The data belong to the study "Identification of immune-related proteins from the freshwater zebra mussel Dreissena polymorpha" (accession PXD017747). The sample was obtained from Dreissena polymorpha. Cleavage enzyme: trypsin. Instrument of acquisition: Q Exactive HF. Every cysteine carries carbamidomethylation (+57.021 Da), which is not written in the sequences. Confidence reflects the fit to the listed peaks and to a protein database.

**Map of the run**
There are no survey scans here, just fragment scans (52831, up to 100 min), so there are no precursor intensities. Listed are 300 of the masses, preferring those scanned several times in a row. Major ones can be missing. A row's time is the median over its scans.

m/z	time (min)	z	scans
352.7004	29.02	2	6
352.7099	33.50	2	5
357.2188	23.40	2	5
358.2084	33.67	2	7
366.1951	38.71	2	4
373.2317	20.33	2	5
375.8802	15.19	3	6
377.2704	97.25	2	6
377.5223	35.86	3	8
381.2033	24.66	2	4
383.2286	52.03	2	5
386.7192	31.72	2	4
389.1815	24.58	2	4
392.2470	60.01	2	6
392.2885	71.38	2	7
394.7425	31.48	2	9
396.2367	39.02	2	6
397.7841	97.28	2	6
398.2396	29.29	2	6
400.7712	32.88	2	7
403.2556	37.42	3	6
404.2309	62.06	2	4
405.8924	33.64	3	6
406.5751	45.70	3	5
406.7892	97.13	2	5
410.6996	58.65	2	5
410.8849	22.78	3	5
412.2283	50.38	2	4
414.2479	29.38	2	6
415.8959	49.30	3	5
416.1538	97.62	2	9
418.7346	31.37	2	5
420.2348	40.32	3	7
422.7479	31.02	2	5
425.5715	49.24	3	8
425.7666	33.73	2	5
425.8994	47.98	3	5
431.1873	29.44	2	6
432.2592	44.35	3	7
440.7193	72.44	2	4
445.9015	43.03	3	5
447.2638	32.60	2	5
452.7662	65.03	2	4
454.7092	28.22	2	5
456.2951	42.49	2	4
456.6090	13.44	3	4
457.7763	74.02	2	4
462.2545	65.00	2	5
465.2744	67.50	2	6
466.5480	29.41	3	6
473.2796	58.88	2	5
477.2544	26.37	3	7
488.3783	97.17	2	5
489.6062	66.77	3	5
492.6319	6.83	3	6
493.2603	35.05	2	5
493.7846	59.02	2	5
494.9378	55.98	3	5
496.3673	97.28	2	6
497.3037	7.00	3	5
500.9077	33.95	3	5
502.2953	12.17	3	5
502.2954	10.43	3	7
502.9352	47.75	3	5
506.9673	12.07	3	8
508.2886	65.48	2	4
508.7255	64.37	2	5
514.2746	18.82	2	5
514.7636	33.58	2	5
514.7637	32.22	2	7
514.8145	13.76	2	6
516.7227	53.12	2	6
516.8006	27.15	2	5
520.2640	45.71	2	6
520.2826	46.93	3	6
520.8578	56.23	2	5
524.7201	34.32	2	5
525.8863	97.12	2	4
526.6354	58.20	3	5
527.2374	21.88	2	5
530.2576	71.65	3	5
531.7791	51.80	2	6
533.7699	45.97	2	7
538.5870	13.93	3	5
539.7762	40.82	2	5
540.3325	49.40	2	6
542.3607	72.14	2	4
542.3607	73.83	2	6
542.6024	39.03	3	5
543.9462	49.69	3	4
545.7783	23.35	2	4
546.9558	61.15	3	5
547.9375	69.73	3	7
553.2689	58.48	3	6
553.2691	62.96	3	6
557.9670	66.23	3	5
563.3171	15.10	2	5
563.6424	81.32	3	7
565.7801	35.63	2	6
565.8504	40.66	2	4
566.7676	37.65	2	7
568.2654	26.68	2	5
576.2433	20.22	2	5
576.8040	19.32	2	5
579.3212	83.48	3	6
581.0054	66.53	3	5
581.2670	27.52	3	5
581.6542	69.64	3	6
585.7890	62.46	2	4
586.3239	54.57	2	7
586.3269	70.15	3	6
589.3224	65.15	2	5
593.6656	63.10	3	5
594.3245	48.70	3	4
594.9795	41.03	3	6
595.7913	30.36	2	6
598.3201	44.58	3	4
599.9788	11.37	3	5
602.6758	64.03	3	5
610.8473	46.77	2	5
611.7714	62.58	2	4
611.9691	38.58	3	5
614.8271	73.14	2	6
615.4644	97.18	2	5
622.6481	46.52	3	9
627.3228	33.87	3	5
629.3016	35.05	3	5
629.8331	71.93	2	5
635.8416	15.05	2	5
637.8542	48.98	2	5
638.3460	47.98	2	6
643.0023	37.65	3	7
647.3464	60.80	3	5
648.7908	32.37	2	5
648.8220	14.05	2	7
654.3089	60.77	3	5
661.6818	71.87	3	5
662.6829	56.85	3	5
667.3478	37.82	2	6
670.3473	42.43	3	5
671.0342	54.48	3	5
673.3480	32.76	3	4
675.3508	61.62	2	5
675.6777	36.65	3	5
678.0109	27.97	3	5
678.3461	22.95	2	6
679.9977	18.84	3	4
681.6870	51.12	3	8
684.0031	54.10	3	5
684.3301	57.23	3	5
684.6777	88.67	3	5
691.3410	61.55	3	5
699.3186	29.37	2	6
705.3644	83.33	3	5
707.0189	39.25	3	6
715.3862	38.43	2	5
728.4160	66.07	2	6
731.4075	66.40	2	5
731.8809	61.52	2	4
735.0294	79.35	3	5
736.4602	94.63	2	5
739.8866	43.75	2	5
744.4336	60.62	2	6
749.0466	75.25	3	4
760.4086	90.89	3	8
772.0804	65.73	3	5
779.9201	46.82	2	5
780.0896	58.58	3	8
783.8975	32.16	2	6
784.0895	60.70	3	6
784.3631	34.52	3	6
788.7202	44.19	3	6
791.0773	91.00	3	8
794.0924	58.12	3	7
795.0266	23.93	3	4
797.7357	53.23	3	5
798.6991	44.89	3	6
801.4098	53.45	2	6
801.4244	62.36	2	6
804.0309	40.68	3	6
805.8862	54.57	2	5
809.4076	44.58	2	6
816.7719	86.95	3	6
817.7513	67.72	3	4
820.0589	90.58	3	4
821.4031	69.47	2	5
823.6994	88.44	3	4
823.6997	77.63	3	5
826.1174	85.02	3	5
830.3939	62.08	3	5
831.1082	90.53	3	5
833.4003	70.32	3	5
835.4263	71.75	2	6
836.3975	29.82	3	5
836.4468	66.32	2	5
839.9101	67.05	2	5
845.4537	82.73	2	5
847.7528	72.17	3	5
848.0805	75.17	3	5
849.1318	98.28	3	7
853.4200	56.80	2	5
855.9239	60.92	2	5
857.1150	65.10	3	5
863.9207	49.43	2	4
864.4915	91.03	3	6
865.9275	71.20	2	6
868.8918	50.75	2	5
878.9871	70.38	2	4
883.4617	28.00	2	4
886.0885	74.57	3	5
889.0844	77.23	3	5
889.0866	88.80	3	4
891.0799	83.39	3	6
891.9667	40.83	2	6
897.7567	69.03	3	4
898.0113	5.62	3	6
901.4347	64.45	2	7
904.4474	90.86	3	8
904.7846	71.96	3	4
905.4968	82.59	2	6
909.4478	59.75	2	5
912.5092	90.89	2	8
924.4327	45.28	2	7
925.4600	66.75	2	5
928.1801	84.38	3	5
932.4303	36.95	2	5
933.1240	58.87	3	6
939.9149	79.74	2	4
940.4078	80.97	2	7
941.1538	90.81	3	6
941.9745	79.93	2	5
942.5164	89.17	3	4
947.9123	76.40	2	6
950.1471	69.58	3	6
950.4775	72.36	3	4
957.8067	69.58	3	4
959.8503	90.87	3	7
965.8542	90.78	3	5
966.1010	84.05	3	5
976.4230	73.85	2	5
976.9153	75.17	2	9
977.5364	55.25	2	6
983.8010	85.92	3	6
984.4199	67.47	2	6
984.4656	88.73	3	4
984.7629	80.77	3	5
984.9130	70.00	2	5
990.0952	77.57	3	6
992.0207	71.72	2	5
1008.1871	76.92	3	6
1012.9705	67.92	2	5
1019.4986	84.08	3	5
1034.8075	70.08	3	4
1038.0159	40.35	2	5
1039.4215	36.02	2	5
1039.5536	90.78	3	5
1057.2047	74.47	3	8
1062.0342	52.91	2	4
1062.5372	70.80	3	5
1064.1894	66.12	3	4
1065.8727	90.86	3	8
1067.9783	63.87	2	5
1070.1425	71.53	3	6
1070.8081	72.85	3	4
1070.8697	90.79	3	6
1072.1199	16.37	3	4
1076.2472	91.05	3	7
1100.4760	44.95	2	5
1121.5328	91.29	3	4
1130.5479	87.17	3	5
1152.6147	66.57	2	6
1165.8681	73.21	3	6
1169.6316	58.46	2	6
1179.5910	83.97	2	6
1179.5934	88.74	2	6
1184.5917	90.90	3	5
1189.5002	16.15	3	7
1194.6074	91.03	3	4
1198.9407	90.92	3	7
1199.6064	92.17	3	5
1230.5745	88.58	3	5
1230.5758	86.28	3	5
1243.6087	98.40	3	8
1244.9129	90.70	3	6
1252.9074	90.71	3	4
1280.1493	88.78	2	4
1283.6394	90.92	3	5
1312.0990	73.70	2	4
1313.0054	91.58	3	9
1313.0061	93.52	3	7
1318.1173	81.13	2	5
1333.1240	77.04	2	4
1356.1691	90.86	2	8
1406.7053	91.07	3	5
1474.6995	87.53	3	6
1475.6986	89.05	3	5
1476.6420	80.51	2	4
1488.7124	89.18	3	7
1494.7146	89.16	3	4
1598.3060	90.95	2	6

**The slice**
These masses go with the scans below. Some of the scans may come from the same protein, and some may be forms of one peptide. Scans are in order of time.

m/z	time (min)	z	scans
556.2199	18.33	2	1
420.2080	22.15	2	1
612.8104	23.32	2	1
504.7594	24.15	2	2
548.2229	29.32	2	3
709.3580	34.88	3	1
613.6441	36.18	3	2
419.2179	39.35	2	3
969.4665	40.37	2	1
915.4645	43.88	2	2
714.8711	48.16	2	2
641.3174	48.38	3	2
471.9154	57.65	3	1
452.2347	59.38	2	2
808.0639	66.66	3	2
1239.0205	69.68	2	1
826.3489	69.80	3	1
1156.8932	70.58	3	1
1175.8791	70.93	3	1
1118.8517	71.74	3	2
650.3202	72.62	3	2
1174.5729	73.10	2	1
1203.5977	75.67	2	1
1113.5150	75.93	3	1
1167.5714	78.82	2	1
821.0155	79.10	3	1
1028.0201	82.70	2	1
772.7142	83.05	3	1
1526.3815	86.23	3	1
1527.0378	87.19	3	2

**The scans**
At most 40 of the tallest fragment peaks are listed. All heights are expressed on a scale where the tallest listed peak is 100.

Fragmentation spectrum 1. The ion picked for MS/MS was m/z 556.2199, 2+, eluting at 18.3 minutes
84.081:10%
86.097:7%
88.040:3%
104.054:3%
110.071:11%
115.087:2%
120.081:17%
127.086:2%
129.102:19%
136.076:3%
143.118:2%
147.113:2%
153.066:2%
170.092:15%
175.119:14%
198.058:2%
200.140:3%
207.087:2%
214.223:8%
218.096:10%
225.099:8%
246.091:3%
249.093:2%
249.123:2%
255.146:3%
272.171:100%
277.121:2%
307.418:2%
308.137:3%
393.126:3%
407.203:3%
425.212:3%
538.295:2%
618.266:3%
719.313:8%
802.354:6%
Fragment assignments:
mz,ion
175.119,y1+ +R
272.171,y2+ +P
618.266,y5+ +ACD
719.313,y6+ +T
246.091,b2+ +NM
393.126,b3+ +M(+15.99)
255.146,y2-NH3+
802.354,y7-CH4SO+
218.096,a2+
249.093,internal M(+15.99)T
88.040,D immonium
104.054,M immonium
Candidates:
1. NMM(+15.99)TACDPR | 98%
Protein: Tubulin beta chain (DPMN_108111, A0A9D4K8G6)

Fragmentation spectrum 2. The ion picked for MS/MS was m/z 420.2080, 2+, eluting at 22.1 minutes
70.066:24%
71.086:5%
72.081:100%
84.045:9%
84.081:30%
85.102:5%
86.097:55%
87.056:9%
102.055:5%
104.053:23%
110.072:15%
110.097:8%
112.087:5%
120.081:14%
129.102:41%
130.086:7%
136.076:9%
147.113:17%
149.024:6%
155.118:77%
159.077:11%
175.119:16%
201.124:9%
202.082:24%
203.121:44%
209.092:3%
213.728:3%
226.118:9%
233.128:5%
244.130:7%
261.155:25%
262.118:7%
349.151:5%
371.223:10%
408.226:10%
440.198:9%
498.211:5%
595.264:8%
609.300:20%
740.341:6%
Fragment assignments:
mz,ion
147.113,y1+ +K
261.155,y2+ +N
408.226,y3+ +F
609.300,y5+ +SN
740.341,y6+ +M
129.102,y1-H2O+
130.086,y1-NH3+
244.130,y2-NH3+
203.121,a2+
349.151,internal SNF
72.081,V immonium
84.081,K-NH3 immonium
87.056,N immonium
104.053,M immonium
120.081,F immonium
Candidates:
1. VMSNFNK | 99%
Protein: Malic enzyme N-terminal domain-containing protein (DPMN_050876, A0A9D4CID9)

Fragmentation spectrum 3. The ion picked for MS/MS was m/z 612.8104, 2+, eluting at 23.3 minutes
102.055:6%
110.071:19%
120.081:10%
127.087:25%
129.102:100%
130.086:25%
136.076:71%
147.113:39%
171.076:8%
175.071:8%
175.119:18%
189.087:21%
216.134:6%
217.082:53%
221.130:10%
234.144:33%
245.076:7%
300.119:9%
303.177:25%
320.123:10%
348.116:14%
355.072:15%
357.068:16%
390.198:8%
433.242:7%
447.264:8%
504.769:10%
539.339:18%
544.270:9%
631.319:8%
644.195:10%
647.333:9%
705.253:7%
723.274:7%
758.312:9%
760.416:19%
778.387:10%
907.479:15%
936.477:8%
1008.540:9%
Fragment assignments:
mz,ion
147.113,y1+ +K
390.198,y3+ +NE
647.333,y5+ +EK
760.416,y6+ +L
907.479,y7+ +F
1008.540,y8+ +T
504.769,y8++
217.082,b2+ +SE
129.102,y1-H2O+
130.086,y1-NH3+
300.119,b3-H2O+
189.087,a2+
102.055,E immonium
120.081,F immonium
Candidates:
1. SETFLEKNEK | 99%
Protein: Glutathione S-transferase (DPMN_017970, A0A9D4S7Y8)

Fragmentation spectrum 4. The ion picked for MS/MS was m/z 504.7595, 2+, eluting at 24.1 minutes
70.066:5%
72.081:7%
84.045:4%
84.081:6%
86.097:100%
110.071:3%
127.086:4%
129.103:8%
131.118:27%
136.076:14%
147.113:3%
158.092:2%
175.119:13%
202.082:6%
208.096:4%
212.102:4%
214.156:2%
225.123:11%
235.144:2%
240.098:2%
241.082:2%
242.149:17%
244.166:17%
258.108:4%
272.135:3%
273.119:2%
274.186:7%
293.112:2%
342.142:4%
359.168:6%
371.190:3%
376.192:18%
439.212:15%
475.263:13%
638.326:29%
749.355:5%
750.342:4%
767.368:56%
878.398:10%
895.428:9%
Fragment assignments:
mz,ion
175.119,y1+ +R
376.192,y3+ +SN
475.263,y4+ +V
638.326,y5+ +Y
767.368,y6+ +E
895.428,y7+ +Q
242.149,b2+ +IQ
371.190,b3+ +E
158.092,y1-NH3+
272.135,y2-NH3+
359.168,y3-NH3+
749.355,y6-H2O+
750.342,y6-NH3+
878.398,y7-NH3+
439.212,y7-H2O++
225.123,b2-NH3+
214.156,a2+
202.082,internal SN
240.098,internal QE-H2O
258.108,internal QE
293.112,internal EY
72.081,V immonium
84.045,E-H2O immonium
86.097,L/I immonium
136.076,Y immonium
Candidates:
1. IQEYVSNR | 99%
Protein: Glutathione S-transferase (DPMN_017970, A0A9D4S7Y8)

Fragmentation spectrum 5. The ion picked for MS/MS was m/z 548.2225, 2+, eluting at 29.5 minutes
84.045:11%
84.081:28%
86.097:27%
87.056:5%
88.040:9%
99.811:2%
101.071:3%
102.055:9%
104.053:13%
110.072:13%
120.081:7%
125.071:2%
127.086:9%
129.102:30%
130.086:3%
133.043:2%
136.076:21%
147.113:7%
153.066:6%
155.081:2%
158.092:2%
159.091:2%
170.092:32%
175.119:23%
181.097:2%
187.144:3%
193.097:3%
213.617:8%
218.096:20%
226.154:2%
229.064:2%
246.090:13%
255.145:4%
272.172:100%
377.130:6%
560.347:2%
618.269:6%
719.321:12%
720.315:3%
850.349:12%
Relative to scan 1, the neutral mass is about 15.99 Da lighter. Shared peaks include scan 1's b2+, y1+, y2+, y5+ and y6+. Moved by the same mass: scan 1's b3+ to 377.130.
Fragment assignments:
mz,ion
175.119,y1+ +R
272.172,y2+ +P
618.269,y5+ +ACD
719.321,y6+ +T
850.349,y7+ +M
246.090,b2+ +NM
377.130,b3+ +M
158.092,y1-NH3+
255.145,y2-NH3+
229.064,b2-NH3+
87.056,a1+
218.096,a2+
88.040,D immonium
104.053,M immonium
133.043,C(cam) immonium
Candidates:
1. NMMTACDPR | 99%
Protein: Tubulin beta chain (DPMN_108111, A0A9D4K8G6)

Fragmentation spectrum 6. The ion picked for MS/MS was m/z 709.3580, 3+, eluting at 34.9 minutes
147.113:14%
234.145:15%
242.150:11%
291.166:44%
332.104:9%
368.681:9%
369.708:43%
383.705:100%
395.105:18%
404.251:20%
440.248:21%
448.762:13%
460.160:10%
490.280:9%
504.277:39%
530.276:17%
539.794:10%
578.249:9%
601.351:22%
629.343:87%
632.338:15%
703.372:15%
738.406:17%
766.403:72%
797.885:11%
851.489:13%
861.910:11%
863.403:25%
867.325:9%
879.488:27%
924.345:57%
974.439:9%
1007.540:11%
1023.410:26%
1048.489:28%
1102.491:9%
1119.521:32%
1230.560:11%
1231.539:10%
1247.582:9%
Fragment assignments:
mz,ion
147.113,y1+ +K
234.145,y2+ +S
291.166,y3+ +G
404.251,y4+ +I
703.372,y7+ +GNQ
863.403,y8+ +C
1048.489,y10+ +GQ
1119.521,y11+ +A
1247.582,y12+ +Q
530.276,b4+
629.343,b5+ +V
766.403,b6+ +H
383.705,b6++
879.488,b7+ +I
440.248,b7++
1007.540,b8+ +Q
504.277,b8++
539.794,b9++ +A
632.338,b11++ +GQ
797.885,b14++ +CGN
861.910,b15++ +Q
974.439,y9-NH3+
1102.491,y11-NH3+
1230.560,y12-NH3+
601.351,a5+
738.406,a6+
851.489,a7+
242.150,internal IQ
332.104,internal CGN
460.160,internal QCGN
Candidates:
1. MREIVHIQAGQCGNQIGSK | 99%
Protein: a variant or close relative of Tubulin beta chain (DPMN_108111, A0A9D4K8G6)

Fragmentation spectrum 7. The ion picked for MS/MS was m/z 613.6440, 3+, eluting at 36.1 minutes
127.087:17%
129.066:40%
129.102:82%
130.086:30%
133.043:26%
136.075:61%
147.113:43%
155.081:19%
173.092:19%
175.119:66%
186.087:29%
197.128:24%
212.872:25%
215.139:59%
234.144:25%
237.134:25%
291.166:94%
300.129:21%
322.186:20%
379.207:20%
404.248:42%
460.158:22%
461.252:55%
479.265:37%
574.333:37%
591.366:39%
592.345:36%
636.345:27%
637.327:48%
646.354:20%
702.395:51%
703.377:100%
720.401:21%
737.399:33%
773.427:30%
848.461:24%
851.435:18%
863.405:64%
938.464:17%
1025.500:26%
Relative to scan 6, this peptide measures about 287.14 Da lighter. Shared peaks include that scan's y1+, y2+, y3+, y4+, y7+ and y8+. Moved by the same mass: scan 6's b6+ to 479.265 (b4+ here), b7+ to 592.345 (b5+ here), b8+ to 720.401 (b6+ here).
Fragment assignments:
mz,ion
147.113,y1+ +K
234.144,y2+ +S
291.166,y3+ +G
404.248,y4+ +I
646.354,y6+ +NQ
703.377,y7+ +G
863.405,y8+ +C
479.265,b4+
592.345,b5+ +I
720.401,b6+ +Q
848.461,b8+ +AG
129.102,y1-H2O+
130.086,y1-NH3+
461.252,b4-H2O+
574.333,b5-H2O+
702.395,b6-H2O+
773.427,b7-H2O+
215.139,a2+
129.066,internal AG
186.087,internal GQ
237.134,internal VH
300.129,internal GNQ
379.207,internal HIQ
460.158,internal QCGN
133.043,C(cam) immonium
Candidates:
1. EIVHIQAGQCGNQIGSK | 99%
Protein: a variant or close relative of Tubulin beta chain (DPMN_108111, A0A9D4K8G6)

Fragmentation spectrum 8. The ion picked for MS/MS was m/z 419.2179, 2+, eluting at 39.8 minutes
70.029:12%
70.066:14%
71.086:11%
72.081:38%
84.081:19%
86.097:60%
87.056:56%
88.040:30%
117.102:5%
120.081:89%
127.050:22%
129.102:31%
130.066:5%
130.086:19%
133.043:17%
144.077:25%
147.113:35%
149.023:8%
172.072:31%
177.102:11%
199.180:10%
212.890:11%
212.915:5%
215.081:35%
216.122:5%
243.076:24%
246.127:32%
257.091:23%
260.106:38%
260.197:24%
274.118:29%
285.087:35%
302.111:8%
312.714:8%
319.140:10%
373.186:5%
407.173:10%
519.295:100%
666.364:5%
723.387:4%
Fragment assignments:
mz,ion
147.113,y1+ +K
260.197,y2+ +I
519.295,y4+ +VC
666.364,y5+ +F
723.387,y6+ +G
172.072,b2+ +NG
319.140,b3+ +F
129.102,y1-H2O+
130.086,y1-NH3+
302.111,b3-NH3+
87.056,a1+
144.077,a2+
260.106,internal VC
407.173,internal FVC
72.081,V immonium
84.081,K-NH3 immonium
86.097,L/I immonium
120.081,F immonium
133.043,C(cam) immonium
Candidates:
1. NGFVCIK | 99%
Protein: Translation initiation factor 5A-like N-terminal domain-containing protein (DPMN_101013, A0A9D4R7Y2)

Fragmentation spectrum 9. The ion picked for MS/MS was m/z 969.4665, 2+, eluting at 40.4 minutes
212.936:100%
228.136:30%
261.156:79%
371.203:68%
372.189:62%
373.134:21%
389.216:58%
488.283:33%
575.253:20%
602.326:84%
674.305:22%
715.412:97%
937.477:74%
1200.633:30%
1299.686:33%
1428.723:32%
Fragment assignments:
mz,ion
261.156,y2+ +NK
389.216,y3+ +Q
488.283,y4+ +V
602.326,y5+ +N
715.412,y6+ +L
1200.633,y10+
1299.686,y11+ +V
1428.723,y12+ +E
371.203,y3-H2O+
372.189,y3-NH3+
575.253,b5-CH4SO+
937.477,precursor-CH4SO++
228.136,internal LN
373.134,internal DEQ
Candidates:
1. M(+15.99)SM(+15.99)KEVDEQLLNVQNK | 50%
2. M(+15.99)SM(+15.99)KEVDEQILNVQNK | 50%
Leucine and isoleucine cannot be told apart here.
Protein: Tubulin beta chain (DPMN_108111, A0A9D4K8G6)

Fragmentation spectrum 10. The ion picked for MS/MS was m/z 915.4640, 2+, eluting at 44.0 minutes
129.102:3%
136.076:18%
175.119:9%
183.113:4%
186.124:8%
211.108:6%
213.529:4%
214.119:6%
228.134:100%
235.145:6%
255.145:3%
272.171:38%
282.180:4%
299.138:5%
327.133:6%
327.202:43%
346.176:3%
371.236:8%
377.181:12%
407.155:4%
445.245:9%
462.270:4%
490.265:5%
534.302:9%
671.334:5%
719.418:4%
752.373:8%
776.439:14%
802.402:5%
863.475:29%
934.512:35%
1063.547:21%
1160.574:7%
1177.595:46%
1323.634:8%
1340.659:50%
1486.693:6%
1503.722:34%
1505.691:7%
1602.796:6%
Fragment assignments:
mz,ion
175.119,y1+ +R
272.171,y2+ +P
371.236,y3+ +V
534.302,y4+ +Y
719.418,y6+ +GK
776.439,y7+ +G
863.475,y8+ +S
934.512,y9+ +A
1063.547,y10+ +E
1177.595,y11+ +N
1340.659,y12+ +Y
1503.722,y13+ +Y
1602.796,y14+ +V
228.134,b2+ +IN
327.202,b3+ +V
490.265,b4+ +Y
255.145,y2-NH3+
1160.574,y11-NH3+
1323.634,y12-NH3+
1486.693,y13-NH3+
211.108,b2-NH3+
462.270,a4+
186.124,internal GK
214.119,internal NV
299.138,internal YY-CO
327.133,internal YY
377.181,internal NVY
407.155,internal YNE
136.076,Y immonium
Candidates:
1. INVYYNEASGGKYVPR | 99%
Protein: a variant or close relative of Tubulin beta chain (DPMN_108111, A0A9D4K8G6)

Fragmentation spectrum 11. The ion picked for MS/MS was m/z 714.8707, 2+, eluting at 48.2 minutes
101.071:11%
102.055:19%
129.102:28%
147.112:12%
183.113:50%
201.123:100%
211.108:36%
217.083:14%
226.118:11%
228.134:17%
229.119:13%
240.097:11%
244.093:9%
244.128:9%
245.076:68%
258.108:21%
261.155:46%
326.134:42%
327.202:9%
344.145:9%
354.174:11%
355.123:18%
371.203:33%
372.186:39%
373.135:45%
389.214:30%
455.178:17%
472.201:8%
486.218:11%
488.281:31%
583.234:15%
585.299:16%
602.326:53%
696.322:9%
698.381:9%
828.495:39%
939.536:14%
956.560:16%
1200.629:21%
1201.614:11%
Fragment assignments:
mz,ion
147.112,y1+ +K
261.155,y2+ +N
389.214,y3+ +Q
488.281,y4+ +V
602.326,y5+ +N
828.495,y7+ +LL
956.560,y8+ +Q
1200.629,y10+ +DE
229.119,b2+ +EV
344.145,b3+ +D
129.102,y1-H2O+
244.128,y2-NH3+
371.203,y3-H2O+
372.186,y3-NH3+
585.299,y5-NH3+
698.381,y6-NH3+
211.108,b2-H2O+
326.134,b3-H2O+
455.178,b4-H2O+
583.234,b5-H2O+
696.322,b6-H2O+
102.055,a1+
201.123,a2+
217.083,internal DE-CO
228.134,internal LN
240.097,internal EQ-H2O
245.076,internal DE
258.108,internal EQ
327.202,internal LNV
355.123,internal DEQ-H2O
373.135,internal DEQ
472.201,internal VDEQ
486.218,internal DEQL
101.071,Q immonium
Candidates:
1. EVDEQLLNVQNK | 50%
2. EVDEQILNVQNK | 50%
Leucine and isoleucine cannot be told apart here.
Protein: Tubulin beta chain (DPMN_108111, A0A9D4K8G6)

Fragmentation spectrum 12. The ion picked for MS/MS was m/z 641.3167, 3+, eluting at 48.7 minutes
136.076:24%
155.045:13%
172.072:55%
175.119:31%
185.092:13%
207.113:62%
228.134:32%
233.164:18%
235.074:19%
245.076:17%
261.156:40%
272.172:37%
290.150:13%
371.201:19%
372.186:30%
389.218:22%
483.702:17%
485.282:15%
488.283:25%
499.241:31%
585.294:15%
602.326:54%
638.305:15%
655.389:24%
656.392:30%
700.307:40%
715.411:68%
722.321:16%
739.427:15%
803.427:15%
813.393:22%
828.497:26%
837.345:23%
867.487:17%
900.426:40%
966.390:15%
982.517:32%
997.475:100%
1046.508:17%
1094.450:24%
Fragment assignments:
mz,ion
261.156,y2+ +NK
389.218,y3+ +Q
488.283,y4+ +V
602.326,y5+ +N
715.411,y6+ +L
828.497,y7+ +L
235.074,b2+ +M(+15.99)S
722.321,b6+
837.345,b7+ +D
966.390,b8+ +E
483.702,b8++
1094.450,b9+ +Q
372.186,y3-NH3+
585.294,y5-NH3+
Candidates:
1. M(+15.99)SMKEVDEQLLNVQNK | 45%
2. M(+15.99)SMKEVDEQILNVQNK | 45%
Leucine and isoleucine cannot be told apart here.
Protein: Tubulin beta chain (DPMN_108111, A0A9D4K8G6)
Probable co-eluting peptide: GNLPSITCTYR (2+), giving b2+ 172.072, y1+ 175.119, y5+ 700.307, y6+ 813.393, y7+ 900.426, y8+ 997.475

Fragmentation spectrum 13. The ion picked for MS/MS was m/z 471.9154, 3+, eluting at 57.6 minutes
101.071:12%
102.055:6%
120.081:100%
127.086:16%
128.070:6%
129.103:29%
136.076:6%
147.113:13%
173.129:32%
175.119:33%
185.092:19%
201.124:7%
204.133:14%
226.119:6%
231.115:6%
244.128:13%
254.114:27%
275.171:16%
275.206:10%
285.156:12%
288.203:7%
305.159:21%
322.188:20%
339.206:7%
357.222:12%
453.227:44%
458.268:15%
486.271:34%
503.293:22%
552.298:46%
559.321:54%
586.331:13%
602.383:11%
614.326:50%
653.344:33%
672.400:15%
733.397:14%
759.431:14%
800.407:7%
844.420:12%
Fragment assignments:
mz,ion
175.119,y1+ +R
322.188,y2+ +F
453.227,y3+ +M
552.298,y4+ +V
653.344,y5+ +T
800.407,y6+ +F
357.222,b3+ +RIS
486.271,b4+ +E
614.326,b5+ +Q
305.159,y2-NH3+
127.086,b2-NH3++
844.420,b7-H2O+
586.331,a5+
173.129,internal IS-CO
201.124,internal IS
231.115,internal VM
101.071,Q immonium
102.055,E immonium
120.081,F immonium
Candidates:
1. RISEQFTVMFR | 99%
Protein: Tubulin beta chain (DPMN_108111, A0A9D4K8G6)

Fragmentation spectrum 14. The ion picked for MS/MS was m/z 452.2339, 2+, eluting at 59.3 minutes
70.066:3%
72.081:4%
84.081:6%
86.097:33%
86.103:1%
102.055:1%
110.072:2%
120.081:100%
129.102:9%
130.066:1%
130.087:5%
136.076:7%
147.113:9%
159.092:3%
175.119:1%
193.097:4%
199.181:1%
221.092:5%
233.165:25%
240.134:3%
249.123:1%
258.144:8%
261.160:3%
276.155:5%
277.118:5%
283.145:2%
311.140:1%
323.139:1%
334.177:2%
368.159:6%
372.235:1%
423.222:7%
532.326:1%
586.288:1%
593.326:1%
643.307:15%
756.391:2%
Fragment assignments:
mz,ion
147.113,y1+ +K
276.155,y2+ +E
423.222,y3+ +F
586.288,y4+ +Y
643.307,y5+ +G
756.391,y6+ +L
261.160,b2+ +FL
129.102,y1-H2O+
130.087,y1-NH3+
258.144,y2-H2O+
233.165,a2+
193.097,internal GY-CO
221.092,internal GY
249.123,internal FE-CO
277.118,internal FE
283.145,internal YF-CO
311.140,internal YF
334.177,internal LGY
368.159,internal GYF
84.081,K-NH3 immonium
86.097,L/I immonium
102.055,E immonium
120.081,F immonium
136.076,Y immonium
Candidates:
1. FLGYFEK | 99%
Protein: Glutathione S-transferase (DPMN_017970, A0A9D4S7Y8)

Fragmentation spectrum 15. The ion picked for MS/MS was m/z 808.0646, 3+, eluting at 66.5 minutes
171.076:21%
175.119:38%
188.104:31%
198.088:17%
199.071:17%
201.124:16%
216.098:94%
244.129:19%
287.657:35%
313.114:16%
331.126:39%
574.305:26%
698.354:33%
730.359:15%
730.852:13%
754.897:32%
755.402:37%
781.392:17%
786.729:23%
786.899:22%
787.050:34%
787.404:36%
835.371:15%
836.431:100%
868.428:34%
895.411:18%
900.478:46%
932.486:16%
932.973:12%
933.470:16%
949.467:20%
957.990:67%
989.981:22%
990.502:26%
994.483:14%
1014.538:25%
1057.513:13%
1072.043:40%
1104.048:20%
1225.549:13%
Fragment assignments:
mz,ion
175.119,y1+ +R
574.305,y4+ +RNE
287.657,y4++
730.359,y11++
786.899,y12++ +I
868.428,y13++ +Y
932.486,y14++ +K
989.981,y15++ +D
1104.048,y17++ +DI
216.098,b2+ +NT
331.126,b3+ +D
835.371,y6-NH3+
698.354,y11-CH4SO++
754.897,y12-CH4SO++
836.431,y13-CH4SO++
900.478,y14-CH4SO++
957.990,y15-CH4SO++
1072.043,y17-CH4SO++
198.088,b2-H2O+
199.071,b2-NH3+
313.114,b3-H2O+
994.483,b16-NH3++
188.104,a2+
786.729,precursor-CH4SO+++
244.129,internal DK
755.402,y12-CH4SO++ isotope
787.404,y12++ isotope
Candidates:
1. NTDIDKYIYLM(+15.99)ALYDRNER | 99%
Protein: Malic enzyme N-terminal domain-containing protein (DPMN_050876, A0A9D4CID9)

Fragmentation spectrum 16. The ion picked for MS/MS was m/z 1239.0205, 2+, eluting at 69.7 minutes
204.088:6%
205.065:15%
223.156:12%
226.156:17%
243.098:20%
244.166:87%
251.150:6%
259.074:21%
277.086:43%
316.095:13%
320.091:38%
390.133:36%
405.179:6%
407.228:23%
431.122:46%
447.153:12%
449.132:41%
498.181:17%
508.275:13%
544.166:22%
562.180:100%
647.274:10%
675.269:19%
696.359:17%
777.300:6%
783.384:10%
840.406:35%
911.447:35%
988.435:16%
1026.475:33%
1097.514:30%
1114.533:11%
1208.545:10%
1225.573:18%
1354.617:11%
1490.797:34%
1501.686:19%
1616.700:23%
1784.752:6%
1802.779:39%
Fragment assignments:
mz,ion
244.166,y2+ +PK
407.228,y3+ +Y
508.275,y4+ +T
696.359,y6+ +ST
783.384,y7+ +S
840.406,y8+ +G
911.447,y9+ +A
1026.475,y10+ +D
1097.514,y11+ +A
1225.573,y12+ +Q
1354.617,y13+ +E
1501.686,y14+ +F
1616.700,y15+ +D
1802.779,y17+ +GE
243.098,b2+ +(+42.01)-AE
390.133,b3+ +M(+15.99)
447.153,b4+ +G
562.180,b5+ +D
675.269,b6+ +I
226.156,y2-H2O+
1208.545,y12-NH3+
1784.752,y17-H2O+
498.181,b5-CH4SO+
544.166,b5-H2O+
647.274,a6+
205.065,internal M(+15.99)G
259.074,internal EM(+15.99)-H2O
277.086,internal EM(+15.99)
320.091,internal M(+15.99)GD
405.179,internal FEQ
449.132,internal EM(+15.99)GD
Candidates:
1. (+42.01)-AEM(+15.99)GDIGEDFEQADAGSSTTYPK | 99%
Protein: Translation initiation factor 5A-like N-terminal domain-containing protein (DPMN_101013, A0A9D4R7Y2)

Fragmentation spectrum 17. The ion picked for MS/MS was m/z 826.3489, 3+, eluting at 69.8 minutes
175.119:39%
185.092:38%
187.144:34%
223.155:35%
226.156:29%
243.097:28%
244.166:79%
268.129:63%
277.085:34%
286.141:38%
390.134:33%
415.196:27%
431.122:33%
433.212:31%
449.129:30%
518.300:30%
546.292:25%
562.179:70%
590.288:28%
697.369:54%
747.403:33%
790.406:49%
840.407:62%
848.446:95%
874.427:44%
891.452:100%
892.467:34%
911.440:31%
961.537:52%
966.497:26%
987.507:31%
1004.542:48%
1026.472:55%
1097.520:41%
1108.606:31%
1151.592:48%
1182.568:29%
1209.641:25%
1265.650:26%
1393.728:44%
The same neutral mass as scan 16, in a different charge state and at about the same time. Recurring here: that scan's b2+, b3+, b5+, y2+, y8+, y9+, y10+ and y11+.
Fragment assignments:
mz,ion
244.166,y2+ +PK
840.407,y8+
911.440,y9+ +A
1026.472,y10+ +D
1097.520,y11+ +A
243.097,b2+ +(+42.01)-AE
390.134,b3+ +M(+15.99)
562.179,b5+ +GD
226.156,y2-H2O+
286.141,internal GDI
Candidates:
1. (+42.01)-AEM(+15.99)GDIGEDFEQADAGSSTTYPK | 90%
Protein: Translation initiation factor 5A-like N-terminal domain-containing protein (DPMN_101013, A0A9D4R7Y2)

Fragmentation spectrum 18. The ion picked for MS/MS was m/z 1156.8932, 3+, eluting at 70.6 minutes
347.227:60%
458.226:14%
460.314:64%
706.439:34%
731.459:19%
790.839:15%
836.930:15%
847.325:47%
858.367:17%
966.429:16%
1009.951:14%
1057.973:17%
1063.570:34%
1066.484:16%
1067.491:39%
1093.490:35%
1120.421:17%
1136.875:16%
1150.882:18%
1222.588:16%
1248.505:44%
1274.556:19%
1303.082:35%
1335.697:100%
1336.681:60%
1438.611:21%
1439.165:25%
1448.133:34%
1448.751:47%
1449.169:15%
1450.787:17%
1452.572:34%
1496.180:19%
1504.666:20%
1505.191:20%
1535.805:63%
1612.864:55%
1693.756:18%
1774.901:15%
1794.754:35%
Fragment assignments:
mz,ion
347.227,y3+ +ISK
460.314,y4+ +L
731.459,y7+ +GTL
1063.570,y11+
1335.697,y15+
1448.751,y16+ +L
1535.805,y17+ +S
836.930,y18++ +H
1505.191,y29++
458.226,b4+
847.325,b7+ +NCD
1120.421,b9+ +CL
1248.505,b10+ +Q
1452.572,b12+ +GF
790.839,b13++ +Q
1693.756,b14+ +L
1794.754,b15+ +T
966.429,b16++ +H
1009.951,b17++ +S
1066.484,b18++ +L
1274.556,b24++
1303.082,b25++ +G
1439.165,y28-H2O++
1496.180,y29-H2O++
1057.973,b18-NH3++
1438.611,b28-H2O++
Candidates:
1. KEAENCDCLQGFQLTHSLGGGTGSGMGTLLISK selected as M+2 | 99%
Protein: a variant or close relative of Tubulin beta chain (DPMN_108111, A0A9D4K8G6)

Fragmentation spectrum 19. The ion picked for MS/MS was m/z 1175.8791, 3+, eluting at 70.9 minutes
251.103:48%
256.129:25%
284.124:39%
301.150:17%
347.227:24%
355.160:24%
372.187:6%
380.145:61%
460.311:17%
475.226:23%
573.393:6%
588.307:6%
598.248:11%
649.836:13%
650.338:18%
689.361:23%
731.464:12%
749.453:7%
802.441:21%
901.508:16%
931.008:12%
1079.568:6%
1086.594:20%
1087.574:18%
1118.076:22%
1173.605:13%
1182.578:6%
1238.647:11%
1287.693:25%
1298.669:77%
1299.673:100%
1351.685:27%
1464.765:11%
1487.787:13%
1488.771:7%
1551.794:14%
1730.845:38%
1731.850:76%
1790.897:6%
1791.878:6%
Fragment assignments:
mz,ion
347.227,y3+ +ISK
460.311,y4+ +L
573.393,y5+ +L
731.464,y7+ +GT
1079.568,y11+
1351.685,y15+
1464.765,y16+ +L
1551.794,y17+ +S
1118.076,y23++
1238.647,y25++ +LQ
301.150,b2+ +K(+43.01)E
372.187,b3+ +A
1287.693,y15-CH4SO+
284.124,b2-NH3+
355.160,b3-NH3+
598.248,b5-NH3+
Candidates:
1. K(+43.01)EAENCDCLQGFQLTHSLGGGTGSGM(+15.99)GTLLISK | 40%
2. other | 60%
Protein: a variant or close relative of Tubulin beta chain (DPMN_108111, A0A9D4K8G6), if the peptide is right

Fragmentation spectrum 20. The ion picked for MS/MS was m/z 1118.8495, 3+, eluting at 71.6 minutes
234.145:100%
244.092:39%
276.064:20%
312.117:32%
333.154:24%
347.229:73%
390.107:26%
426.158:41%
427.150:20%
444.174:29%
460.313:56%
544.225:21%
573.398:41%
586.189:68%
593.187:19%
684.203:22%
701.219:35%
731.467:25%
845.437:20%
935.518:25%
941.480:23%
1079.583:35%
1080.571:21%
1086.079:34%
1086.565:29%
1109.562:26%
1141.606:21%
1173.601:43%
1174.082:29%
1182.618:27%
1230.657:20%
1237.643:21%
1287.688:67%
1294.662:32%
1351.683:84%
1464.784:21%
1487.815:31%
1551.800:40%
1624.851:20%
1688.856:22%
Fragment assignments:
mz,ion
234.145,y2+ +SK
347.229,y3+ +I
460.313,y4+ +L
573.398,y5+ +L
731.467,y7+ +GT
935.518,y9+ +GM(+15.99)
1079.583,y11+ +GS
1237.643,y13+ +GT
1294.662,y14+ +G
1351.683,y15+ +G
1464.784,y16+ +L
1551.800,y17+ +S
1688.856,y18+ +H
444.174,b4+
1287.688,y15-CH4SO+
1487.815,y17-CH4SO+
1080.571,y22-H2O++
1109.562,y23-NH3++
1173.601,y24-NH3++
312.117,b3-H2O+
426.158,b4-H2O+
427.150,b4-NH3+
586.189,b5-H2O+
701.219,b6-H2O+
244.092,internal EN
276.064,internal CD
333.154,internal QGF
390.107,internal NCD
Candidates:
1. EAENCDCLQGFQLTHSLGGGTGSGM(+15.99)GTLLISK | 90%
Protein: a variant or close relative of Tubulin beta chain (DPMN_108111, A0A9D4K8G6)

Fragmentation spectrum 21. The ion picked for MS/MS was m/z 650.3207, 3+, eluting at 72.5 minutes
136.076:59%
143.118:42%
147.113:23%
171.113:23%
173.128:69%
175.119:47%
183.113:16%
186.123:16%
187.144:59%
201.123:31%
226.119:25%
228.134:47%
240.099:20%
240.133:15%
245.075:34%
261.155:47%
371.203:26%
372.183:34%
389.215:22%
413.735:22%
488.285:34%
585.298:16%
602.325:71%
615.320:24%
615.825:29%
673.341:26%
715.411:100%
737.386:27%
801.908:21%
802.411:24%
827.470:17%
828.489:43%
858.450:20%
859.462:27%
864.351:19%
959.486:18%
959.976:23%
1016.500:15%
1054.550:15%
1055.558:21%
Fragment assignments:
mz,ion
147.113,y1+ +K
261.155,y2+ +N
389.215,y3+ +Q
488.285,y4+ +V
602.325,y5+ +N
715.411,y6+ +L
828.489,y7+ +L
864.351,b7+
371.203,y3-H2O+
372.183,y3-NH3+
585.298,y5-NH3+
Candidates:
1. MSMK(+43.01)EVDEQLLNVQNK | 45%
2. MSMK(+43.01)EVDEQILNVQNK | 45%
3. other | 10%
Leucine and isoleucine cannot be told apart here.
Protein: Tubulin beta chain (DPMN_108111, A0A9D4K8G6)

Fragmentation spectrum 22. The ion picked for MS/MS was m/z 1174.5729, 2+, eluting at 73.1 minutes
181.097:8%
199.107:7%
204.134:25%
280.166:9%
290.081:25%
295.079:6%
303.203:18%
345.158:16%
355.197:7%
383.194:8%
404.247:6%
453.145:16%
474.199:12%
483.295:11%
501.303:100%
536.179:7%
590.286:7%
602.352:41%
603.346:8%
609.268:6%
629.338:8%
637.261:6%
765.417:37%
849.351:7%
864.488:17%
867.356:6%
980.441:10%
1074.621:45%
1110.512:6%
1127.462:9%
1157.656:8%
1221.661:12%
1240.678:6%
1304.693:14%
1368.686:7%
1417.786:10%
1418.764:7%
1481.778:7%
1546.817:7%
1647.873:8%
Fragment assignments:
mz,ion
204.134,y2+ +GK
303.203,y3+ +V
404.247,y4+ +T
501.303,y5+ +P
602.352,y6+ +T
765.417,y7+ +Y
864.488,y8+ +V
1074.621,y10+ +PI
1221.661,y11+ +M(+15.99)
1368.686,y12+ +M(+15.99)
1481.778,y13+ +L
345.158,b3+ +ALC
474.199,b4+ +E
637.261,b5+ +Y
867.356,b7+ +TE
980.441,b8+ +L
1127.462,b9+ +M(+15.99)
483.295,y5-H2O+
1157.656,y11-CH4SO+
1304.693,y12-CH4SO+
1417.786,y13-CH4SO+
1546.817,y14-CH4SO+
1647.873,y15-CH4SO+
849.351,b7-H2O+
609.268,a5+
181.097,internal TP-H2O
199.107,internal TP
290.081,internal CE
295.079,internal M(+15.99)M(+15.99)
355.197,internal PTVG
453.145,internal CEY
Candidates:
1. ALCEYTELM(+15.99)M(+15.99)PIVYTPTVGK | 90%
Protein: Malic enzyme N-terminal domain-containing protein (DPMN_050876, A0A9D4CID9)

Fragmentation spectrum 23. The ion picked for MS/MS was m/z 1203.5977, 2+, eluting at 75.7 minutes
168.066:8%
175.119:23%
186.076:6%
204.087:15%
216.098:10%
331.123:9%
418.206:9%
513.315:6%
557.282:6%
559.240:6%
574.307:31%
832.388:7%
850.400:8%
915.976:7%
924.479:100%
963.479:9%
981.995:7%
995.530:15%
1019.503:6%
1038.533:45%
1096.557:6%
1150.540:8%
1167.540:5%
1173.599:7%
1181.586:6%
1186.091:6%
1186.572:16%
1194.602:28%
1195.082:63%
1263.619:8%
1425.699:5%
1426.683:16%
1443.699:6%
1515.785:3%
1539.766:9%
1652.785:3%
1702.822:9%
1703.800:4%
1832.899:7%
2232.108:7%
Compared with scan 15, the neutral mass is about 15.99 Da lighter. Shared peaks include that scan's b2+, b3+, y1+ and y4+. Shifted by that mass, divided by the ion's charge: scan 15's y14++ to 924.479, y15++ to 981.995.
Fragment assignments:
mz,ion
175.119,y1+ +R
418.206,y3+ +NE
574.307,y4+ +R
1167.540,y9+
1443.699,y11+ +YL
924.479,y14++ +KYI
981.995,y15++ +D
1038.533,y16++ +I
216.098,b2+ +NT
331.123,b3+ +D
559.240,b5+ +ID
850.400,b7+ +KY
963.479,b8+ +I
1832.899,b15+
2232.108,b18+ +RNE
557.282,y4-NH3+
1019.503,y8-NH3+
1150.540,y9-NH3+
1263.619,y10-NH3+
1425.699,y11-H2O+
1426.683,y11-NH3+
1539.766,y12-NH3+
1702.822,y13-NH3+
915.976,y14-NH3++
832.388,b7-H2O+
1194.602,precursor-H2O++
1195.082,precursor-NH3++
Candidates:
1. NTDIDKYIYLMALYDRNER | 99%
Protein: Malic enzyme N-terminal domain-containing protein (DPMN_050876, A0A9D4CID9)

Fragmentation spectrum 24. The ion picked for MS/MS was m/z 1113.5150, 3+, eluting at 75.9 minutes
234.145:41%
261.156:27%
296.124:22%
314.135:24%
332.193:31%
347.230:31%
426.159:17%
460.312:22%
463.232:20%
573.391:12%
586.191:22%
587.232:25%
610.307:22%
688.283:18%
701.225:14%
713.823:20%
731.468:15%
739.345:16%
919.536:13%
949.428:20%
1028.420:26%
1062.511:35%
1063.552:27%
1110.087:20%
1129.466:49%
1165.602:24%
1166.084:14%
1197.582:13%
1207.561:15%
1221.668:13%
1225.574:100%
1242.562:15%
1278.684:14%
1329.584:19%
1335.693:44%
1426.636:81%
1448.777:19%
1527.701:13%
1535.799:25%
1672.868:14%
Relative to scan 20, this peptide measures about 16.00 Da lighter. Shared peaks include scan 20's y2+, y3+, y4+, y5+ and y7+. Shifted by that mass: that scan's y9+ to 919.536, y14+ to 1278.684, y15+ to 1335.693, y16+ to 1448.777, y17+ to 1535.799.
Fragment assignments:
mz,ion
234.145,y2+ +SK
347.230,y3+ +I
460.312,y4+ +L
573.391,y5+ +L
731.468,y7+ +GT
919.536,y9+ +GM
1221.668,y13+
1278.684,y14+ +G
1335.693,y15+ +G
1448.777,y16+ +L
1535.799,y17+ +S
1672.868,y18+ +H
1110.087,y23++
1165.602,y24-NH3++
426.159,b4-H2O+
586.191,b5-H2O+
701.225,b6-H2O+
1129.466,b21-H2O++
Candidates:
1. EAENCDCLQGFQLTHSLGGGTGSGMGTLLISK | 90%
Protein: a variant or close relative of Tubulin beta chain (DPMN_108111, A0A9D4K8G6)
Probable co-eluting peptide: KSDLFQDDLYPDTASDTPSLTCEEFMAGGK (3+), giving y3+ 261.156, y4+ 332.193, y5+ 463.232, y6+ 610.307, y7+ 739.345, b8+ 949.428, y9+ 1028.420, b9+ 1062.511, b10+ 1225.574, y12+ 1329.584, y13+ 1426.636

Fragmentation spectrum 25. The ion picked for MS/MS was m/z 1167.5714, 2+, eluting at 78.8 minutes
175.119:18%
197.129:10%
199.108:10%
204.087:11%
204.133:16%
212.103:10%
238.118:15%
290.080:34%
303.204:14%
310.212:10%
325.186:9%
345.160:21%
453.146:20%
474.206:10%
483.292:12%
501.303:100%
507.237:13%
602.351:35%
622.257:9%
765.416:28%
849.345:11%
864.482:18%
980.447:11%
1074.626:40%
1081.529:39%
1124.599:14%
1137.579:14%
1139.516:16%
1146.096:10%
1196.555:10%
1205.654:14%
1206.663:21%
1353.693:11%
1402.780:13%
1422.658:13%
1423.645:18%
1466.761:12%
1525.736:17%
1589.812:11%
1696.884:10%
Fragment assignments:
mz,ion
204.133,y2+ +GK
303.204,y3+ +V
501.303,y5+ +PT
602.351,y6+ +T
765.416,y7+ +Y
864.482,y8+ +V
1074.626,y10+ +PI
1205.654,y11+ +M
345.160,b3+ +ALC
474.206,b4+ +E
980.447,b8+
483.292,y5-H2O+
849.345,b7-H2O+
199.108,internal TP
290.080,internal CE
310.212,internal PIV
453.146,internal CEY
1206.663,y11+ isotope
Candidates:
1. ALCEYTELM(+15.99)MPIVYTPTVGK selected as M+2 | 95%
Protein: Malic enzyme N-terminal domain-containing protein (DPMN_050876, A0A9D4CID9)

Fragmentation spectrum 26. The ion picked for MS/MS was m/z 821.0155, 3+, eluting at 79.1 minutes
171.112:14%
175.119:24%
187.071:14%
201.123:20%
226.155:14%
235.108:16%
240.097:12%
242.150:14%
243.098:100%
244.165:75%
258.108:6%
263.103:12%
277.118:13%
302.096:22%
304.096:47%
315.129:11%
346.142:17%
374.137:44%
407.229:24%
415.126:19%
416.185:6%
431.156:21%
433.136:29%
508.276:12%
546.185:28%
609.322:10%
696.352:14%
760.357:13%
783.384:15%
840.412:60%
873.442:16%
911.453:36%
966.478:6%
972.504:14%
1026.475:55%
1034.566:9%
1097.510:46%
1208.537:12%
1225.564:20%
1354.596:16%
Against scan 17, the neutral mass is about 16.00 Da lighter. Shared peaks include that scan's b2+, y2+, y8+, y9+, y10+ and y11+. Shifted by that mass: scan 17's b3+ to 374.137, b5+ to 546.185.
Fragment assignments:
mz,ion
244.165,y2+ +PK
407.229,y3+ +Y
508.276,y4+ +T
609.322,y5+ +T
696.352,y6+ +S
783.384,y7+ +S
840.412,y8+ +G
911.453,y9+ +A
1026.475,y10+ +D
1097.510,y11+ +A
1225.564,y12+ +Q
1354.596,y13+ +E
243.098,b2+ +(+42.01)-AE
374.137,b3+ +M
431.156,b4+ +G
546.185,b5+ +D
226.155,y2-H2O+
1208.537,y12-NH3+
346.142,a3+
171.112,internal IG
187.071,internal GE
235.108,internal DF-CO
240.097,internal EQ-H2O
258.108,internal EQ
263.103,internal DF
277.118,internal FE
302.096,internal GED
304.096,internal MGD
315.129,internal QAD
433.136,internal EMGD
Candidates:
1. (+42.01)-AEMGDIGEDFEQADAGSSTTYPK | 99%
Protein: Translation initiation factor 5A-like N-terminal domain-containing protein (DPMN_101013, A0A9D4R7Y2)

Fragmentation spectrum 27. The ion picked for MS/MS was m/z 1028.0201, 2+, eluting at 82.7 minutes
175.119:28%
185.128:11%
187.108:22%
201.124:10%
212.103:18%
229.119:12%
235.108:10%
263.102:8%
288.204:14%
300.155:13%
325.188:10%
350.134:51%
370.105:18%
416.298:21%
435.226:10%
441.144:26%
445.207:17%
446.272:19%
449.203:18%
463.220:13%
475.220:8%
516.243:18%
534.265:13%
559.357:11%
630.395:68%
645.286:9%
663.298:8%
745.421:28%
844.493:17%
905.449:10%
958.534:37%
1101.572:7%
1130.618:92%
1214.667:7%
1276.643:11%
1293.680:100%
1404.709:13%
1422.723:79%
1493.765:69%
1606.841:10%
Fragment assignments:
mz,ion
175.119,y1+ +R
288.204,y2+ +L
446.272,y4+ +GT
559.357,y5+ +L
630.395,y6+ +A
745.421,y7+ +D
844.493,y8+ +V
958.534,y9+ +N
1130.618,y11+ +TA
1293.680,y12+ +Y
1422.723,y13+ +E
1493.765,y14+ +A
1606.841,y15+ +L
187.108,b2+ +VS
449.203,b4+ +FD
1404.709,y13-H2O+
185.128,internal LA
201.124,internal DL-CO
229.119,internal DL
235.108,internal SF
263.102,internal FD
300.155,internal DLA
350.134,internal SFD
463.220,internal SFDL
Candidates:
1. VSFDLAEYTANVDALGTLR | 99%
Protein: GDP-mannose 4,6 dehydratase (DPMN_070451, A0A9D3Z1B8)

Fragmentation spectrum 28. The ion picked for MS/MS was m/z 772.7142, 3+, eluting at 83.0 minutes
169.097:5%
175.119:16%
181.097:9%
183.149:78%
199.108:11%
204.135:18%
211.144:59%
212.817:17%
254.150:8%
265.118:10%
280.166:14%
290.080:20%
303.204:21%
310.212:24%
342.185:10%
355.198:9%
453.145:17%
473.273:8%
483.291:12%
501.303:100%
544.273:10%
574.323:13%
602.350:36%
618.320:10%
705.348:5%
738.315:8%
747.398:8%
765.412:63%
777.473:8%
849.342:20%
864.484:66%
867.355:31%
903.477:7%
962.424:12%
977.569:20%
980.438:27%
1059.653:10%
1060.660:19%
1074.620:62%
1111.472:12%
Compared with scan 22, this peptide measures about 32.01 Da lighter. Recurring here: that scan's b8+, y2+, y3+, y5+, y6+, y7+, y8+ and y10+.
Fragment assignments:
mz,ion
204.135,y2+ +GK
303.204,y3+ +V
501.303,y5+ +PT
602.350,y6+ +T
765.412,y7+ +Y
864.484,y8+ +V
977.569,y9+ +I
1074.620,y10+ +P
738.315,b6+
867.355,b7+ +E
980.438,b8+ +L
1111.472,b9+ +M
483.291,y5-H2O+
747.398,y7-H2O+
849.342,b7-H2O+
962.424,b8-H2O+
181.097,internal TP-H2O
183.149,internal PI-CO
199.108,internal TP
211.144,internal PI
265.118,internal YT
290.080,internal CE
310.212,internal PIV
342.185,internal MPI
355.198,internal PTVG
453.145,internal CEY
473.273,internal PIVY
574.323,internal PIVYT
Candidates:
1. ALCEYTELMMPIVYTPTVGK | 99%
Protein: Malic enzyme N-terminal domain-containing protein (DPMN_050876, A0A9D4CID9)

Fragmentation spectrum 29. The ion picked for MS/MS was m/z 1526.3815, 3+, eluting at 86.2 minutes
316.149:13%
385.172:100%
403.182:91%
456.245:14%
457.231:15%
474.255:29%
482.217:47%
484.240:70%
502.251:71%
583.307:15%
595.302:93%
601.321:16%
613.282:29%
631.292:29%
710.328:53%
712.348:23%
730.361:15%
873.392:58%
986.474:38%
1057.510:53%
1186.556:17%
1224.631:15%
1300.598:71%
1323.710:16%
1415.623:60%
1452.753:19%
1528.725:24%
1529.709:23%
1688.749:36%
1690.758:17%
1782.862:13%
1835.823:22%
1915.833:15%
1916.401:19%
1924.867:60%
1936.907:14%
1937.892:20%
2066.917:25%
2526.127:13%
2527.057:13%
Fragment assignments:
mz,ion
482.217,y3+ +CFR
595.302,y4+ +I
710.328,y5+ +D
873.392,y6+ +Y
986.474,y7+ +L
1057.510,y8+ +A
1186.556,y9+ +E
1300.598,y10+ +N
1415.623,y11+ +D
1688.749,y13+ +CI
1835.823,y14+ +F
403.182,b4+
502.251,b5+ +V
601.321,b6+ +V
730.361,b7+ +E
385.172,b4-H2O+
484.240,b5-H2O+
583.307,b6-H2O+
712.348,b7-H2O+
474.255,a5+
316.149,internal DTV
456.245,internal LVEN
Candidates:
1. VSDTVVEPYNATLSVHQLVENTDETFCIDNEALYDICFR | 90%
Protein: Tubulin beta chain (DPMN_108111, A0A9D4K8G6)

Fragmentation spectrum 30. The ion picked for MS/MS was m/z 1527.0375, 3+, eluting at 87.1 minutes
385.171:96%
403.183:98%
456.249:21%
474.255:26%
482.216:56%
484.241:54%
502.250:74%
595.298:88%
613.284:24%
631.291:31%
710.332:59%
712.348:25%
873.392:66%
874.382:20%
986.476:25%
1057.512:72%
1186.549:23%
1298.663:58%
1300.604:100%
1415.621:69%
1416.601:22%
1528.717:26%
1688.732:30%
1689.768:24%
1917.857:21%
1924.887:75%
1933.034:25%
Fragment assignments:
mz,ion
482.216,y3+ +CFR
595.298,y4+ +I
710.332,y5+ +D
873.392,y6+ +Y
986.476,y7+ +L
1057.512,y8+ +A
1186.549,y9+ +E
1300.604,y10+ +N
1415.621,y11+ +D
1528.717,y12+ +I
1688.732,y13+ +C
Candidates:
1. VSDSVVEPYNATLSVHQLVENTDETYCIDNEALYDICFR | 90%
Protein: a variant or close relative of Tubulin beta chain (DPMN_108111, A0A9D4K8G6)

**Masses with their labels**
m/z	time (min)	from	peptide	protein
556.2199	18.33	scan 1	NMM(+15.99)TACDPR	Tubulin beta chain (A0A9D4K8G6)
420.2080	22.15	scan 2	VMSNFNK	Malic enzyme N-terminal domain-containing protein (A0A9D4CID9)
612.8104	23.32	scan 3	SETFLEKNEK	Glutathione S-transferase (A0A9D4S7Y8)
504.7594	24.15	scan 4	IQEYVSNR	Glutathione S-transferase (A0A9D4S7Y8)
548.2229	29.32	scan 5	NMMTACDPR	Tubulin beta chain (A0A9D4K8G6)
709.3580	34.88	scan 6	MREIVHIQAGQCGNQIGSK	a variant or close relative of Tubulin beta chain (A0A9D4K8G6)
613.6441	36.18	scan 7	EIVHIQAGQCGNQIGSK	a variant or close relative of Tubulin beta chain (A0A9D4K8G6)
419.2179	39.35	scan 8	NGFVCIK	Translation initiation factor 5A-like N-terminal domain-containing protein (A0A9D4R7Y2)
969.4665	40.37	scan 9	M(+15.99)SM(+15.99)KEVDEQLLNVQNK (I or L uncertain)	Tubulin beta chain (A0A9D4K8G6)
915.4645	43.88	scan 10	INVYYNEASGGKYVPR	a variant or close relative of Tubulin beta chain (A0A9D4K8G6)
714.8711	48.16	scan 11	EVDEQLLNVQNK (I or L uncertain)	Tubulin beta chain (A0A9D4K8G6)
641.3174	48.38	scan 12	M(+15.99)SMKEVDEQLLNVQNK (I or L uncertain)	Tubulin beta chain (A0A9D4K8G6)
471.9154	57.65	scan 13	RISEQFTVMFR	Tubulin beta chain (A0A9D4K8G6)
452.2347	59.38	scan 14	FLGYFEK	Glutathione S-transferase (A0A9D4S7Y8)
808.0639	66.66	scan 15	NTDIDKYIYLM(+15.99)ALYDRNER	Malic enzyme N-terminal domain-containing protein (A0A9D4CID9)
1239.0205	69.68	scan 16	(+42.01)-AEM(+15.99)GDIGEDFEQADAGSSTTYPK	Translation initiation factor 5A-like N-terminal domain-containing protein (A0A9D4R7Y2)
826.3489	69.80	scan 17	(+42.01)-AEM(+15.99)GDIGEDFEQADAGSSTTYPK	Translation initiation factor 5A-like N-terminal domain-containing protein (A0A9D4R7Y2)
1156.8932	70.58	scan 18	KEAENCDCLQGFQLTHSLGGGTGSGMGTLLISK selected as M+2	a variant or close relative of Tubulin beta chain (A0A9D4K8G6)
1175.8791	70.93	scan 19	K(+43.01)EAENCDCLQGFQLTHSLGGGTGSGM(+15.99)GTLLISK (only a guess)	a variant or close relative of Tubulin beta chain (A0A9D4K8G6), if the peptide is right
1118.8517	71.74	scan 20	EAENCDCLQGFQLTHSLGGGTGSGM(+15.99)GTLLISK	a variant or close relative of Tubulin beta chain (A0A9D4K8G6)
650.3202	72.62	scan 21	MSMK(+43.01)EVDEQLLNVQNK (I or L uncertain)	Tubulin beta chain (A0A9D4K8G6)
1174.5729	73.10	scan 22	ALCEYTELM(+15.99)M(+15.99)PIVYTPTVGK	Malic enzyme N-terminal domain-containing protein (A0A9D4CID9)
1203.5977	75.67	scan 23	NTDIDKYIYLMALYDRNER	Malic enzyme N-terminal domain-containing protein (A0A9D4CID9)
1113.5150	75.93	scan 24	EAENCDCLQGFQLTHSLGGGTGSGMGTLLISK	a variant or close relative of Tubulin beta chain (A0A9D4K8G6)
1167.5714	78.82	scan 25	ALCEYTELM(+15.99)MPIVYTPTVGK selected as M+2	Malic enzyme N-terminal domain-containing protein (A0A9D4CID9)
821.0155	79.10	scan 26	(+42.01)-AEMGDIGEDFEQADAGSSTTYPK	Translation initiation factor 5A-like N-terminal domain-containing protein (A0A9D4R7Y2)
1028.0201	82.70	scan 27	VSFDLAEYTANVDALGTLR	GDP-mannose 4,6 dehydratase (A0A9D3Z1B8)
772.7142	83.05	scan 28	ALCEYTELMMPIVYTPTVGK	Malic enzyme N-terminal domain-containing protein (A0A9D4CID9)
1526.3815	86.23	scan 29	VSDTVVEPYNATLSVHQLVENTDETFCIDNEALYDICFR	Tubulin beta chain (A0A9D4K8G6)
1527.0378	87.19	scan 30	VSDSVVEPYNATLSVHQLVENTDETYCIDNEALYDICFR	a variant or close relative of Tubulin beta chain (A0A9D4K8G6)

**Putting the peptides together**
- Scans 1, 5, 6, 7, 9, 10, 11, 12, 13, 18, 20, 21, 24, 29 and 30: 11 peptides of Tubulin beta chain (DPMN_108111, A0A9D4K8G6) or of its close relatives. Scan 19 may belong here too.
- Scans 2, 15, 22, 23, 25 and 28: 3 peptides of Malic enzyme N-terminal domain-containing protein (DPMN_050876, A0A9D4CID9). These scans cover residues 21-27, 29-47 and 52-71 of its 84 residues.
- Scans 3, 4 and 14: 3 peptides of Glutathione S-transferase (DPMN_017970, A0A9D4S7Y8). These scans cover residues 129-135, 168-177 and 191-198 of its 203 residues.
- Scans 8, 16, 17 and 26: 2 peptides of Translation initiation factor 5A-like N-terminal domain-containing protein (DPMN_101013, A0A9D4R7Y2). These scans cover residues 2-24 and 32-38 of its 62 residues.